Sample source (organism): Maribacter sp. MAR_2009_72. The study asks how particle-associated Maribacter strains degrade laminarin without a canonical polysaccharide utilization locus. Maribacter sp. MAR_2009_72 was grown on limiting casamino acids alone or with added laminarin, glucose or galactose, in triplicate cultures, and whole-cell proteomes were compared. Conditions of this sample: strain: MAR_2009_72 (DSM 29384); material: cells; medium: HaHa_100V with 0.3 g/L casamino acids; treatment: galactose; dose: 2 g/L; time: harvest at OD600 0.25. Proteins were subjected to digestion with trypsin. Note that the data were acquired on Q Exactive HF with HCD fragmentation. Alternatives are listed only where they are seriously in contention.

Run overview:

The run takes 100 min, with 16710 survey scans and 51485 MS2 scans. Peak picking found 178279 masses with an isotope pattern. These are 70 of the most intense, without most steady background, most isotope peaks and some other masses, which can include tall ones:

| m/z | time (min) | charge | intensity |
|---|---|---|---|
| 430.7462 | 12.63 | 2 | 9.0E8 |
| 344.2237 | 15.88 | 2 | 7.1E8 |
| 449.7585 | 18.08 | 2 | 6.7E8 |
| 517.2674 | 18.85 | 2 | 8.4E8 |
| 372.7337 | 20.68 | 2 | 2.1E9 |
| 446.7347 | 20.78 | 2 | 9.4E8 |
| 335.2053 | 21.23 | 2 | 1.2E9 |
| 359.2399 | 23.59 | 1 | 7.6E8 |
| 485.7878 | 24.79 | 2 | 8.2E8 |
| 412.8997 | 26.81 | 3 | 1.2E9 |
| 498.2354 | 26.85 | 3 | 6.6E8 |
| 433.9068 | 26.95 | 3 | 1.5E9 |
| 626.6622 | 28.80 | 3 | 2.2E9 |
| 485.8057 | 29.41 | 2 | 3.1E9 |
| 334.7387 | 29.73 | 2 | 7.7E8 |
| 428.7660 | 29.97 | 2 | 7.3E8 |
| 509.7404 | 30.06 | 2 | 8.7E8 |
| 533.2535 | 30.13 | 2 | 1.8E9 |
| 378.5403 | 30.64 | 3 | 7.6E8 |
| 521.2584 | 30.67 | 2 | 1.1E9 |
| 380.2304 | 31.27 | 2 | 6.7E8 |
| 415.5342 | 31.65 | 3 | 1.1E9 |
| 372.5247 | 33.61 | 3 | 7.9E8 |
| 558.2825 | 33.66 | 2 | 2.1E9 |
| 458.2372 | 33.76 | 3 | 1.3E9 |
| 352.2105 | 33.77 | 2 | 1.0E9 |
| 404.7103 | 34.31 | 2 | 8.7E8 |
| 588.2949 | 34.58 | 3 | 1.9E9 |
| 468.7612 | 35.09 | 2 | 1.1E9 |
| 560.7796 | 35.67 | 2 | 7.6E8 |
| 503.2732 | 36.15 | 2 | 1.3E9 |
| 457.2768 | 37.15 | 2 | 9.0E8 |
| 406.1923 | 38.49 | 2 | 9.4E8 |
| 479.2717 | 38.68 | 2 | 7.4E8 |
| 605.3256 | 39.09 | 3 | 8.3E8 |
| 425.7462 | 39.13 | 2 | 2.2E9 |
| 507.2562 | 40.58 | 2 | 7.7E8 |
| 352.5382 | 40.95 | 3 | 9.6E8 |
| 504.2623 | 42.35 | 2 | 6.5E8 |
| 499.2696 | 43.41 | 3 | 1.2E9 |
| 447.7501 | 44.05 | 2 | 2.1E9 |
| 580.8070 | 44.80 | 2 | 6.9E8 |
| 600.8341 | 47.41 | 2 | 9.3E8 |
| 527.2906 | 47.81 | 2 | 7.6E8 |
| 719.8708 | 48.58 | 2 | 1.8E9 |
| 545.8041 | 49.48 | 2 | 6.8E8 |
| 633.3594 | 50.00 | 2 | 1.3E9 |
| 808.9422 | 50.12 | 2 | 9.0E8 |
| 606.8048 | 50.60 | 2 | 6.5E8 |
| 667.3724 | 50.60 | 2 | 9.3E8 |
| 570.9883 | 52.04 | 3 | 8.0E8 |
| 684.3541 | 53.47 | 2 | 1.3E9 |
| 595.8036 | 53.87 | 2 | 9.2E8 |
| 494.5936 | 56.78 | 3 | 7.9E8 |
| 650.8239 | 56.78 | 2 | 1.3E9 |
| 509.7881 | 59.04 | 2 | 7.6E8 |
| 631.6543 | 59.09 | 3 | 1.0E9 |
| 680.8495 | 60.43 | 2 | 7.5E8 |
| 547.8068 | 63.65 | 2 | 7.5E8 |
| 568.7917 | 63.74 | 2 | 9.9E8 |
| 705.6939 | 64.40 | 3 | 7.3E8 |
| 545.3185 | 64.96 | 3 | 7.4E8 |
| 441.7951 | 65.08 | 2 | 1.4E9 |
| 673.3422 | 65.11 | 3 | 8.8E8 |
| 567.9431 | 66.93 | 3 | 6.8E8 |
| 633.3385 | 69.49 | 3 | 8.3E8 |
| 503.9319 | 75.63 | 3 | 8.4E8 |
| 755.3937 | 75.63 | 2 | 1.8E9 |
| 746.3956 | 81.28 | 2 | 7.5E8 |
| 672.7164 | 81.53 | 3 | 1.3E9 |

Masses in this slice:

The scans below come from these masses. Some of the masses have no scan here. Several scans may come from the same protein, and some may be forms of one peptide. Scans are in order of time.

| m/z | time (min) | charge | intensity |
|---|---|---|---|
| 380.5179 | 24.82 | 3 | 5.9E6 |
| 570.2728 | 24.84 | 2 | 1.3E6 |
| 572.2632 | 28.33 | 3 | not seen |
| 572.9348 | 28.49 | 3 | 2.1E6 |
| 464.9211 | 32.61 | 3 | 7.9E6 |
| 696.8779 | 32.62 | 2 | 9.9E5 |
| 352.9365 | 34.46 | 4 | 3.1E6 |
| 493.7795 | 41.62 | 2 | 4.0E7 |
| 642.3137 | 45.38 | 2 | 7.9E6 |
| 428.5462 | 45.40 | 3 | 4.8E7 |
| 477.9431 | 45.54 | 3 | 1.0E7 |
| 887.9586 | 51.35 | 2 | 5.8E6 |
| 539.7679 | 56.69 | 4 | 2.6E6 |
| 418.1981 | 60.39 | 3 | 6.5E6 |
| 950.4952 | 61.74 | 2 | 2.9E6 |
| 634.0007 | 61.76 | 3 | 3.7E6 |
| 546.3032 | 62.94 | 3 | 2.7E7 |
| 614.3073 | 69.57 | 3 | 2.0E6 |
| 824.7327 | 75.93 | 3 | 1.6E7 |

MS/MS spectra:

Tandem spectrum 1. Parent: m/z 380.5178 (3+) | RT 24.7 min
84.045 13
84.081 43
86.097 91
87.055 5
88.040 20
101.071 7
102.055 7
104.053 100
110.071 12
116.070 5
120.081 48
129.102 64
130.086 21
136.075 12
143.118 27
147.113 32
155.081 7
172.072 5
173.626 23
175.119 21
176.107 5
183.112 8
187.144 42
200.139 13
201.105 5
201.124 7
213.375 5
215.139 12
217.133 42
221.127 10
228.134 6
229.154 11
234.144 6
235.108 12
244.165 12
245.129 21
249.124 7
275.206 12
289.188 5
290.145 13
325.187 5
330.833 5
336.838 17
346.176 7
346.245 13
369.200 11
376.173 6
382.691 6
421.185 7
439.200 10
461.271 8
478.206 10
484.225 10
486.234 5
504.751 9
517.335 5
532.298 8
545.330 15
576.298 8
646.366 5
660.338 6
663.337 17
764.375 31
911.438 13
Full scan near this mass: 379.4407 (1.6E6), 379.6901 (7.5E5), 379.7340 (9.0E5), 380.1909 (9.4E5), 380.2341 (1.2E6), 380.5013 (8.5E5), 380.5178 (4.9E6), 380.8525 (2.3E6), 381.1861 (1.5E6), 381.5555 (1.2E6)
Possible peptides:
- MPFTSDDAKK [0.99]
Interpreted peaks:
immonium K-NH3: 84.08
immonium D: 88.04
immonium M: 104.05
immonium F: 120.08
y1-H2O: 129.10
y1-NH3: 130.09
y1: 147.11
y3++: 173.63
a2: 201.11
y2: 275.21
y9+++: 336.84
internal-PFT: 346.18
y3: 346.25
b3: 376.17
y7++: 382.69
y4: 461.27
y9++: 504.75
y5: 576.30
y6: 663.34
y7: 764.38
y8: 911.44

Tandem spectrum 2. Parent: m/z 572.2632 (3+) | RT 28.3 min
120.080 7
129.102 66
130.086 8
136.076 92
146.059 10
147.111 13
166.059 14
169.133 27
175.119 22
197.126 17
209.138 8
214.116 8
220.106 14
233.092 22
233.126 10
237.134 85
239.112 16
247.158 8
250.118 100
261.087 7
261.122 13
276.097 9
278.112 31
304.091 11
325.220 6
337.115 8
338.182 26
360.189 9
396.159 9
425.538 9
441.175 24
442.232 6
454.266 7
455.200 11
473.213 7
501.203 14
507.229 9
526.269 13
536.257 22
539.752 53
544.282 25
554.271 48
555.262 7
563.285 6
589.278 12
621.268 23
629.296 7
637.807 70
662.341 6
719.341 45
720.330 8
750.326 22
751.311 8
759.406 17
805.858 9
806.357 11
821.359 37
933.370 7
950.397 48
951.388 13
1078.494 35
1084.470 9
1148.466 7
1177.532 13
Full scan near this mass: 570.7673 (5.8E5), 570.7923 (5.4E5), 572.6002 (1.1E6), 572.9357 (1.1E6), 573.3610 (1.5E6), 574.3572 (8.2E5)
Possible peptides:
- NYYPVKEAENSNMR [0.90]
Interpreted peaks:
immonium Y: 136.08
internal-PV-CO: 169.13
y1: 175.12
internal-PV: 197.13
internal-YP-CO: 233.13
a2: 250.12
b2-NH3: 261.09
internal-YP: 261.12
b2: 278.11
internal-PVK: 325.22
internal-YPV: 360.19
b3: 441.18
internal-PVKE: 454.27
y4: 507.23
y9++: 539.75
y10++: 589.28
y5: 621.27
y11-NH3++: 629.30
y11++: 637.81
y12++: 719.34
y6: 750.33
y7: 821.36
y8-NH3: 933.37
y8: 950.40
y9: 1078.49

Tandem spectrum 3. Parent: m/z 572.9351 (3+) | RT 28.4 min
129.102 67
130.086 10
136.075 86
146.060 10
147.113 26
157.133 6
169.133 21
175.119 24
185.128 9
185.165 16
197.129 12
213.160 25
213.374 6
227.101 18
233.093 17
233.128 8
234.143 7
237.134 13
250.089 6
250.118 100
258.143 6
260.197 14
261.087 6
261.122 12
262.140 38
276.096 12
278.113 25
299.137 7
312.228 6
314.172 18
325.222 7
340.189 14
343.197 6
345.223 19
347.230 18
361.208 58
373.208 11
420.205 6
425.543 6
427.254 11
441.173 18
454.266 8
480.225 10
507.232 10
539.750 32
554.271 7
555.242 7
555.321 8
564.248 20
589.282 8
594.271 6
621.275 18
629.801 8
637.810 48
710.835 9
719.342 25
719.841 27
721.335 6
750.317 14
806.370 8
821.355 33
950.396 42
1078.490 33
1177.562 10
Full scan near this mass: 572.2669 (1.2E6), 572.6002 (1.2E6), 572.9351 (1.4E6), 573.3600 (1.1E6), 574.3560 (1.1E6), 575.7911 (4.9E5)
Possible peptides:
- NYYPVKEAENSNMR at M+2 [0.99]
Interpreted peaks:
immonium Y: 136.08
internal-PV-CO: 169.13
y1: 175.12
internal-PV: 197.13
internal-YP-CO: 233.13
a2: 250.12
internal-KE: 258.14
b2-NH3: 261.09
internal-YP: 261.12
b2: 278.11
internal-PVK: 325.22
y3: 420.21
y11+++: 425.54
b3: 441.17
internal-PVKE: 454.27
y4: 507.23
y9++: 539.75
y10++: 589.28
y5: 621.28
y11++: 637.81
y12-NH3++: 710.84
y12++: 719.34
y12++ iso1: 719.84
y6: 750.32
y7: 821.36
y8: 950.40
y9: 1078.49
y10: 1177.56

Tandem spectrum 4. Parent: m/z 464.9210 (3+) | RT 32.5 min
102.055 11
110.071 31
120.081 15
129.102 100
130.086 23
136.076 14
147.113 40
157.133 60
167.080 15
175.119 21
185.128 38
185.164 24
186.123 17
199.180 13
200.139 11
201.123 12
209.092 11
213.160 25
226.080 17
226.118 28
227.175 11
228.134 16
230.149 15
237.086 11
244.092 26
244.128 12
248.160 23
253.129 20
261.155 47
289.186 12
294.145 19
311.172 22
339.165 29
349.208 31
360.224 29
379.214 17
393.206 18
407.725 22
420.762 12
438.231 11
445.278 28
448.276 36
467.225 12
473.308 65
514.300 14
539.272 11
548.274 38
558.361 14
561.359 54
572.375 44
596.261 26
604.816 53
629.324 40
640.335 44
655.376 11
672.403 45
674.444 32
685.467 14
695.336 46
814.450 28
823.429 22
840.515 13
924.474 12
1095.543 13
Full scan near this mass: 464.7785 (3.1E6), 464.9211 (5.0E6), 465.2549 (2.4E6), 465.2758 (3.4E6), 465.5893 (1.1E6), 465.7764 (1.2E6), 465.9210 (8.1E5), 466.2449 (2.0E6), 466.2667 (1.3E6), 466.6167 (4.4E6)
Possible peptides:
- IALGNTKVEYER [0.99]
Interpreted peaks:
immonium E: 102.06
immonium Y: 136.08
a2: 157.13
y1: 175.12
b2: 185.13
y5-H2O++: 339.17
y3: 467.23
y9-H2O++: 539.27
y9++: 548.27
y4: 596.26
y10++: 604.82
y11++: 640.34
y5: 695.34
y6: 823.43
y7: 924.47
y9: 1095.54

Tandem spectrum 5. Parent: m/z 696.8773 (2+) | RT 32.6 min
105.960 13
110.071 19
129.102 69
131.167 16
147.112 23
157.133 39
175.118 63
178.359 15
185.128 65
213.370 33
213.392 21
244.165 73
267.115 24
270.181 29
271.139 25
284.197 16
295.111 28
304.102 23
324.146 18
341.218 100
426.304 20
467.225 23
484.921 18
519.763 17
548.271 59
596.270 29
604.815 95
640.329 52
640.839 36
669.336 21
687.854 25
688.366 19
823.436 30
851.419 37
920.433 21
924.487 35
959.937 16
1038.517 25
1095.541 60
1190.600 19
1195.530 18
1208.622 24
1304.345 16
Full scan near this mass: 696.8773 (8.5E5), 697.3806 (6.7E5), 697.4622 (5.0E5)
Same neutral mass as scan 4, in a different charge state and at about the same time. Recurring here: that scan's y3, y4, y6, y7, y9, y9++, y10++ and y11++.
Possible peptides:
- IALGNTKVEYER [0.99]
Interpreted peaks:
a2: 157.13
y1: 175.12
b2: 185.13
y3: 467.23
y8++: 519.76
y9++: 548.27
y4: 596.27
y10++: 604.82
y11++: 640.33
precursor-NH3++: 688.37
y6: 823.44
y7: 924.49
y8: 1038.52
y9: 1095.54
y10-H2O: 1190.60
y10: 1208.62

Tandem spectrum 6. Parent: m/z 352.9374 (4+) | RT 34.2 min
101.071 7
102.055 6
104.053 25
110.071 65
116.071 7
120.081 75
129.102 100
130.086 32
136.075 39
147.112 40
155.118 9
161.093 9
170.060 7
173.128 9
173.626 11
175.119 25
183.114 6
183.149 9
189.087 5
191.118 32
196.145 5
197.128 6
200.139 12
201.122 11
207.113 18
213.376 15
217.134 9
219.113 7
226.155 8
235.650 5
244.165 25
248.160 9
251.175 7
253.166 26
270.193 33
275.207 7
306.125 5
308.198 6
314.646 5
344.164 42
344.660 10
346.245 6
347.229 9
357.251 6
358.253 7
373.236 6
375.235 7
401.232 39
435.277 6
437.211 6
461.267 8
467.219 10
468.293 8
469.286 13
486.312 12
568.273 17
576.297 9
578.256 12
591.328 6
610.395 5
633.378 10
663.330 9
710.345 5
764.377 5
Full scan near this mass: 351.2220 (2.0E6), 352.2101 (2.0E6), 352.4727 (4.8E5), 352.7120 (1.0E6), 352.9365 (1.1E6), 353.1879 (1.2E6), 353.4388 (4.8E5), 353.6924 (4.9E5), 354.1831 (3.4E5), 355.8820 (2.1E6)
Relative to scan 1, this peptide measures about 269.19 Da heavier. Recurring here: scan 1's y1, y2, y3, y3++, y4, y5, y6 and y7.
Possible peptides:
- LRMPFTSDDAKK [0.99]
Interpreted peaks:
immonium M: 104.05
immonium F: 120.08
y1-H2O: 129.10
y1-NH3: 130.09
y1: 147.11
y3++: 173.63
b3++: 201.12
b2-NH3: 253.17
b2: 270.19
y2: 275.21
y3: 346.25
a3: 373.24
b3: 401.23
y4: 461.27
y5: 576.30
y6: 663.33
y7: 764.38

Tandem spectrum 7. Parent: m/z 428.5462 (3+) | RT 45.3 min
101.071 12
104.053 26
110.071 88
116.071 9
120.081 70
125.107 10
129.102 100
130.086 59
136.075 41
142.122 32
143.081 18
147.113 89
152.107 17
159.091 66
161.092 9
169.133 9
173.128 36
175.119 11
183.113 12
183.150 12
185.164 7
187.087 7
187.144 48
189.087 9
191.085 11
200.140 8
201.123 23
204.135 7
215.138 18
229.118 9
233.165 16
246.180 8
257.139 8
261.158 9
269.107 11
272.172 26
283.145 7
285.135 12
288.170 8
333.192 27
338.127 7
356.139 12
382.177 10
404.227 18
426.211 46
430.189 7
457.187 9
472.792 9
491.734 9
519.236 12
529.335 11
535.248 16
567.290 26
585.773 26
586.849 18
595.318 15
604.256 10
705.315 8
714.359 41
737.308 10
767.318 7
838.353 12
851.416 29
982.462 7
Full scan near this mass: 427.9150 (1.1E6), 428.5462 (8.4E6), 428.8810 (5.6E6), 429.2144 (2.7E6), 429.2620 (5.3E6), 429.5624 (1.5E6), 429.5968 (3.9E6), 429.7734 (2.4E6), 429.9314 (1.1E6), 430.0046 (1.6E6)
Possible peptides:
- LTSMHFYAWK [0.99]
Interpreted peaks:
immonium M: 104.05
immonium H: 110.07
immonium F: 120.08
y1-H2O: 129.10
y1-NH3: 130.09
immonium Y: 136.08
y1: 147.11
immonium W: 159.09
internal-TS-CO: 161.09
a2: 187.14
internal-TS: 189.09
b2: 215.14
internal-HF-CO: 257.14
internal-MH: 269.11
internal-HF: 285.14
y2: 333.19
internal-SMH-H2O: 338.13
internal-SMH: 356.14
internal-FYA: 382.18
y3: 404.23
y6++: 426.21
internal-TSMH: 457.19
y7++: 491.73
internal-HFYA: 519.24
y8++: 535.25
y4: 567.29
y9++: 585.77
y5: 714.36
y6: 851.42
y7: 982.46

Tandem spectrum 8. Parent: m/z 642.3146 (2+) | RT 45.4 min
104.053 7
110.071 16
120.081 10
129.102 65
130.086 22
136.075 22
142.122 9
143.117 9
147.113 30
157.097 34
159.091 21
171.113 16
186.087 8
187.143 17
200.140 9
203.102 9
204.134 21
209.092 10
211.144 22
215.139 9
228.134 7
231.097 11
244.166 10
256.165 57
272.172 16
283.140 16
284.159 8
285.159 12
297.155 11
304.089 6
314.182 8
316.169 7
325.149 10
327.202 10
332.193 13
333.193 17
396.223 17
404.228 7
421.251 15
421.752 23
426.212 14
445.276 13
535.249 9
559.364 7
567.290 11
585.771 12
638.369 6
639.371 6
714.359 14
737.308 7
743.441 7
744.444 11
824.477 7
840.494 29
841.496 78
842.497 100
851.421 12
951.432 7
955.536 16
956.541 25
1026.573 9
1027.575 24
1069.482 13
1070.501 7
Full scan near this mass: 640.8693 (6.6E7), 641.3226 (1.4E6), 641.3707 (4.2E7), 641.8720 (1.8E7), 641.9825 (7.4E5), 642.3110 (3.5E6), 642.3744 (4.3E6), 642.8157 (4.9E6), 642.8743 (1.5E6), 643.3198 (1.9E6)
The same neutral mass as scan 7, in a different charge state and at about the same time. Recurring here: that scan's y2, y3, y4, y5, y6, y6++, y8++ and y9++.
Possible peptides:
- LTSMHFYAWK [0.99]
Interpreted peaks:
immonium M: 104.05
immonium H: 110.07
immonium F: 120.08
y1-H2O: 129.10
y1-NH3: 130.09
immonium Y: 136.08
y1: 147.11
immonium W: 159.09
a2: 187.14
b2: 215.14
b3-H2O: 284.16
y2-NH3: 316.17
y2: 333.19
y3: 404.23
y6++: 426.21
y8++: 535.25
y4: 567.29
y9++: 585.77
y5: 714.36
y6: 851.42
b8: 951.43
y8: 1069.48
Likely also present: GVVANPGQLLQGK [z=2] - b2 157.10, y2 204.13, b3 256.17, b4 327.20, y3 332.19, y4 445.28, y7 743.44, y8 840.49

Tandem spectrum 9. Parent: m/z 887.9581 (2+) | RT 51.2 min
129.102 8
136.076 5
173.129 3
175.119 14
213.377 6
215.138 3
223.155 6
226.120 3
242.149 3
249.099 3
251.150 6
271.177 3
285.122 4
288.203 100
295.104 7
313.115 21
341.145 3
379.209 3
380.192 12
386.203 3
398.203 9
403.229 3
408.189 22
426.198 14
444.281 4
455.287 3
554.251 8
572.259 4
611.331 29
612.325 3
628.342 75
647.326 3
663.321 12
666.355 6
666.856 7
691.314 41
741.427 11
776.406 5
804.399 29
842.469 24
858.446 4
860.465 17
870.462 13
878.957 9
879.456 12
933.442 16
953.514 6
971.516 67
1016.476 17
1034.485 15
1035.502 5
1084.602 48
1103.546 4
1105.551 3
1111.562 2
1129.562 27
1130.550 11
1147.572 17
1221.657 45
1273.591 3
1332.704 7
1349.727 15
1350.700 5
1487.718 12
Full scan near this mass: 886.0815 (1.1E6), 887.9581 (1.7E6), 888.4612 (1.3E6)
Possible peptides:
- AN(-17.03)GSIQHIETIPQDIR [0.70]
- other [0.30]
Interpreted peaks:
y1: 175.12
internal-TI: 215.14
internal-HI-CO: 223.16
internal-PQ: 226.12
internal-IQ: 242.15
internal-HI: 251.15
y2-NH3: 271.18
a4: 285.12
y2: 288.20
b4-H2O: 295.10
b4: 313.12
internal-PQD: 341.15
internal-IQH: 379.21
internal-HIE: 380.19
y3-NH3: 386.20
a5: 398.20
y3: 403.23
b5-H2O: 408.19
b5: 426.20
b6: 554.25
y10++: 611.33
y5: 628.34
a7: 663.32
y11-H2O++: 666.36
y11-NH3++: 666.86
b7: 691.31
y6: 741.43
a8: 776.41
b8: 804.40
y7: 842.47
precursor-H2O++: 878.96
precursor-NH3++: 879.46
b9: 933.44
y8-H2O: 953.51
y8: 971.52
b10-H2O: 1016.48
b10: 1034.49
y9: 1084.60
b11-H2O: 1129.56
b11-NH3: 1130.55
b11: 1147.57
y10: 1221.66
y11-NH3: 1332.70
y11: 1349.73
b14: 1487.72

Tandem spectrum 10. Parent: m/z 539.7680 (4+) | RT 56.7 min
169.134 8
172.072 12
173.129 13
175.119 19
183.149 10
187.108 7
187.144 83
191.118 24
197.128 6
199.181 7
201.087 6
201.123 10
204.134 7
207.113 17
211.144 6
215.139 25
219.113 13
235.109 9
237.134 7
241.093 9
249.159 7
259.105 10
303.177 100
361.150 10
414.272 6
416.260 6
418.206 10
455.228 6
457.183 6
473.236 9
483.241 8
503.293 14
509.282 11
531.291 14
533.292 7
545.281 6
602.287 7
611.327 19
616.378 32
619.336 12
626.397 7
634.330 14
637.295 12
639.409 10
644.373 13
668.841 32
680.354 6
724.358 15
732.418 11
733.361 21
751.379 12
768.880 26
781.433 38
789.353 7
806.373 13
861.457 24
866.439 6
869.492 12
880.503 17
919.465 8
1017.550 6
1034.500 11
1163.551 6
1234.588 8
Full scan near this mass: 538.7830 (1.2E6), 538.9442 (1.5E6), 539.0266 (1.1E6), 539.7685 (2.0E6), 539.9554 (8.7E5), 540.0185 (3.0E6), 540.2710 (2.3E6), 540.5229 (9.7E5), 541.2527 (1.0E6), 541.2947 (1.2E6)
Possible peptides:
- TLGNSFAEN(+0.98)GFHVHLIDQR [0.99]
Interpreted peaks:
internal-GN: 172.07
y1: 175.12
a2: 187.14
internal-FA-CO: 191.12
b2-H2O: 197.13
internal-AE: 201.09
internal-SF-CO: 207.11
b2: 215.14
internal-FA: 219.11
internal-SF: 235.11
internal-HV: 237.13
internal-GNS-H2O: 241.09
internal-GNS: 259.11
y2: 303.18
y3: 418.21
b5-H2O: 455.23
internal-N(+0.98)GFH: 457.18
b5: 473.24
y8++: 509.28
y4: 531.29
b6-H2O: 602.29
y10++: 611.33
y5: 644.37
y11++: 668.84
y12-H2O++: 724.36
y12++: 733.36
y13++: 768.88
y6: 781.43
y7: 880.50
y8: 1017.55

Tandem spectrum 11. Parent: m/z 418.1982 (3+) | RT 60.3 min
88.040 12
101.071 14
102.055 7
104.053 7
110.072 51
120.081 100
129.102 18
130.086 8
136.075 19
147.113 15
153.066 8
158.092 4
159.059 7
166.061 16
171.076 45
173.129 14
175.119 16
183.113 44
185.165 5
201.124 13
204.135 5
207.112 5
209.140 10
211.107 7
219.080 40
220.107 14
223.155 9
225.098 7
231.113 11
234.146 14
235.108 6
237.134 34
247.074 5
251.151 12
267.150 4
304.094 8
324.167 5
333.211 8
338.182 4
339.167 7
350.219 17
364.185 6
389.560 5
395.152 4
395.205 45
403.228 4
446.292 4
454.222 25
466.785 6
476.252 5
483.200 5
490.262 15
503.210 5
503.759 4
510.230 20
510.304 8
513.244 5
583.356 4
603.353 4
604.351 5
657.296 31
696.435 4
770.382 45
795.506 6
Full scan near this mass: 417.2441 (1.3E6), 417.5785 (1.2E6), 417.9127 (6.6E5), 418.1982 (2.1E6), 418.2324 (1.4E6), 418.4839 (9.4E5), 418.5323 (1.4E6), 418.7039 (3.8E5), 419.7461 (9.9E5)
Possible peptides:
- DMVHLFDGYR [0.99]
Interpreted peaks:
a1: 88.04
immonium M: 104.05
immonium H: 110.07
immonium F: 120.08
immonium Y: 136.08
y1-NH3: 158.09
y1: 175.12
internal-VH-CO: 209.14
a2: 219.08
internal-HL-CO: 223.16
internal-VH: 237.13
b2: 247.07
internal-HL: 251.15
y2: 338.18
internal-VHL: 350.22
y3: 395.21
y7++: 454.22
b4: 483.20
y8++: 503.76
y4: 510.23
internal-HLFD: 513.24
y5: 657.30
y6: 770.38
Likely also present: EVQFFSHVIHLVSK [z=4] - y1 147.11, y2 234.15, y3 333.21, y5 583.36, y6 696.44, y7 795.51

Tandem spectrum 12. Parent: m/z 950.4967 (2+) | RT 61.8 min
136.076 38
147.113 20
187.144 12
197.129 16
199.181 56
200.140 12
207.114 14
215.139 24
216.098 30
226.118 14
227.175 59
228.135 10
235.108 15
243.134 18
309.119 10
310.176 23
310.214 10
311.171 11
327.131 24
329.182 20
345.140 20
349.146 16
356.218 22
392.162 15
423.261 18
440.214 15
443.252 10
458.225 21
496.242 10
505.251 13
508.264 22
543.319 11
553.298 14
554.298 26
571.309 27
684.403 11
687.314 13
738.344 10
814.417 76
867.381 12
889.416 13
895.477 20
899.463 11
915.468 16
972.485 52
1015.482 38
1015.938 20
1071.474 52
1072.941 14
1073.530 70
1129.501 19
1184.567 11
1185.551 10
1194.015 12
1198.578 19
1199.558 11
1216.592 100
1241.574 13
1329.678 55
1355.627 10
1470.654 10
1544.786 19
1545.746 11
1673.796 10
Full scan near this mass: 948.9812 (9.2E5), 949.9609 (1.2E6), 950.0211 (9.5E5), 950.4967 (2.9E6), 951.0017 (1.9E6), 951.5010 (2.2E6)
Possible peptides:
- ILESQIE(+14.02)TGTPYMLYK [0.90]
Interpreted peaks:
immonium Y: 136.08
y1: 147.11
a2: 199.18
internal-LE-CO: 215.14
internal-SQ: 216.10
b2: 227.18
internal-LE: 243.13
y2: 310.18
internal-SQI-H2O: 311.17
internal-ESQ-H2O: 327.13
internal-SQI: 329.18
internal-ESQ: 345.14
b3: 356.22
internal-PYM: 392.16
y3: 423.26
b4: 443.25
internal-LESQ: 458.23
internal-PYML: 505.25
b5-H2O: 553.30
y4: 554.30
b5: 571.31
y6: 814.42
y7: 915.47
y8: 972.49
y9: 1073.53
y10-H2O: 1198.58
y10-NH3: 1199.56
y10: 1216.59
y11: 1329.68
y14: 1673.80

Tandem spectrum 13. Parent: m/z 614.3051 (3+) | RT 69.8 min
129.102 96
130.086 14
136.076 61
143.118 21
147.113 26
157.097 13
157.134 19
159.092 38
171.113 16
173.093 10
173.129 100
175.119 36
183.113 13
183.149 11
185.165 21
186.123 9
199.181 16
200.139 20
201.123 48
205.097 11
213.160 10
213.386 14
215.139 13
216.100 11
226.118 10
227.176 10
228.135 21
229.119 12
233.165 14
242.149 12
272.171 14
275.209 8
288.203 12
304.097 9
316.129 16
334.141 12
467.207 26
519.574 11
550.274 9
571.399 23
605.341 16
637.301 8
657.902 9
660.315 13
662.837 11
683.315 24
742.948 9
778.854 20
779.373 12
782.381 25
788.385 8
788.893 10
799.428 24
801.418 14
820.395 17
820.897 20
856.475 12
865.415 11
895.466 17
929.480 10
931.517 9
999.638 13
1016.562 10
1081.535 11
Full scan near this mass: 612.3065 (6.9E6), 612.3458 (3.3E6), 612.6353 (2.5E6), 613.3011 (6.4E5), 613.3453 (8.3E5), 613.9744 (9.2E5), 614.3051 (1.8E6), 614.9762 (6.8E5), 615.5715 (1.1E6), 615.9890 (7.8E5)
Possible peptides:
- TVWELSMKDIIDM(+15.99)SR at M+1 [0.60]
- other [0.40]
Interpreted peaks:
immonium W: 159.09
a2: 173.13
y1: 175.12
b2-H2O: 183.11
b2: 201.12
y3++: 205.10
y5: 637.30
y11++: 662.84
y7-CH4SO: 801.42
y13++: 820.40
y13++ iso1: 820.90
y7: 865.42

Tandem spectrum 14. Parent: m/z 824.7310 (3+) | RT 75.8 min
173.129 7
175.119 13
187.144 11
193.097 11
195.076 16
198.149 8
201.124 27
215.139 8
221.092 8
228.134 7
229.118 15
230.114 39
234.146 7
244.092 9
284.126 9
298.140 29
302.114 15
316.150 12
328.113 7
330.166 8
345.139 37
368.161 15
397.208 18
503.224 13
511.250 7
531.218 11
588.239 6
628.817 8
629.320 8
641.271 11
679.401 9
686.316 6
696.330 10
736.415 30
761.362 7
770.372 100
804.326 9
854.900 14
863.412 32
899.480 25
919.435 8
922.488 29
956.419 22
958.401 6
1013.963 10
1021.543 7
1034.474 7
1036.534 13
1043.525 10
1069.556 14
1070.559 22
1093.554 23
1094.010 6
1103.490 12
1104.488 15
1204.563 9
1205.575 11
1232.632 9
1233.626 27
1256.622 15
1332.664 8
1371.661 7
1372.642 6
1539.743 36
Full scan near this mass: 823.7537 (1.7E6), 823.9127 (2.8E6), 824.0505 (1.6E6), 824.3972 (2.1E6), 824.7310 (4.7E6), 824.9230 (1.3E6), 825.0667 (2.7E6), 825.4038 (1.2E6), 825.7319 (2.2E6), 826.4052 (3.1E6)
Possible peptides:
- GYFIDQSQSLNLFMENANYSK at M+3 [0.75]
- GYFIDQSQSLN(+0.98)LFMENANYSK at M+2 [0.10]
- other [0.15]
Either deamidation, or the instrument picked a heavier isotope.
Interpreted peaks (top candidate):
a2: 193.10
b2: 221.09
y2: 234.15
b3: 368.16
y3: 397.21
y4: 511.25
y6: 696.33
y8: 956.42
y9: 1103.49
y9 iso1: 1104.49

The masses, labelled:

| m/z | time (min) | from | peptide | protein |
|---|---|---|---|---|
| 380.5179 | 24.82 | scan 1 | MPFTSDDAKK | Ribonucleoside-diphosphate reductase (A0ABY0UW02) |
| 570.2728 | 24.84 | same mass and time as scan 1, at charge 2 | MPFTSDDAKK | Ribonucleoside-diphosphate reductase (A0ABY0UW02) |
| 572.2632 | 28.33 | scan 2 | NYYPVKEAENSNMR | Ribonucleoside-diphosphate reductase (A0ABY0UW02) |
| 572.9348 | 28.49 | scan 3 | NYYPVKEAENSNMR at M+2 | Ribonucleoside-diphosphate reductase (A0ABY0UW02) |
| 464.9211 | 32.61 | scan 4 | IALGNTKVEYER | - |
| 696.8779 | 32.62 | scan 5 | IALGNTKVEYER | - |
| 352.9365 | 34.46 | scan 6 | LRMPFTSDDAKK | Ribonucleoside-diphosphate reductase (A0ABY0UW02) |
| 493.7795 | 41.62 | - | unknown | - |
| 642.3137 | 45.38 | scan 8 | LTSMHFYAWK | Ribonucleoside-diphosphate reductase (A0ABY0UW02) |
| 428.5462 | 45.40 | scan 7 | LTSMHFYAWK | Ribonucleoside-diphosphate reductase (A0ABY0UW02) |
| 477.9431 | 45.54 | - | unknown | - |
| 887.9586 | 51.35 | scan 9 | AN(-17.03)GSIQHIETIPQDIR (uncertain) | Ribonucleoside-diphosphate reductase (A0ABY0UW02), if the peptide is right |
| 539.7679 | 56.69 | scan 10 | TLGNSFAEN(+0.98)GFHVHLIDQR | - |
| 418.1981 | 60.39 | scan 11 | DMVHLFDGYR | - |
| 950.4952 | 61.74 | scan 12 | ILESQIE(+14.02)TGTPYMLYK | Ribonucleoside-diphosphate reductase (A0ABY0UW02) |
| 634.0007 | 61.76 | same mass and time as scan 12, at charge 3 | ILESQIE(+14.02)TGTPYMLYK | Ribonucleoside-diphosphate reductase (A0ABY0UW02) |
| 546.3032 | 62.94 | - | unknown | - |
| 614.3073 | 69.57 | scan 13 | TVWELSMKDIIDM(+15.99)SR at M+1 (uncertain) | Ribonucleoside-diphosphate reductase (A0ABY0UW02), if the peptide is right |
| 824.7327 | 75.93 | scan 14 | GYFIDQSQSLNLFMENANYSK at M+3 (uncertain) | Ribonucleoside-diphosphate reductase (A0ABY0UW02) |

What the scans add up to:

- Scans 1, 2, 3, 6, 7, 8, 12 and 14: 6 peptides of Ribonucleoside-diphosphate reductase (SAMN05192545_3211, A0ABY0UW02, Maribacter dokdonensis). These scans cover residues 392-407, 482-495, 513-524 and 700-730 of its 826 residues. Scans 9 and 13 may belong here too.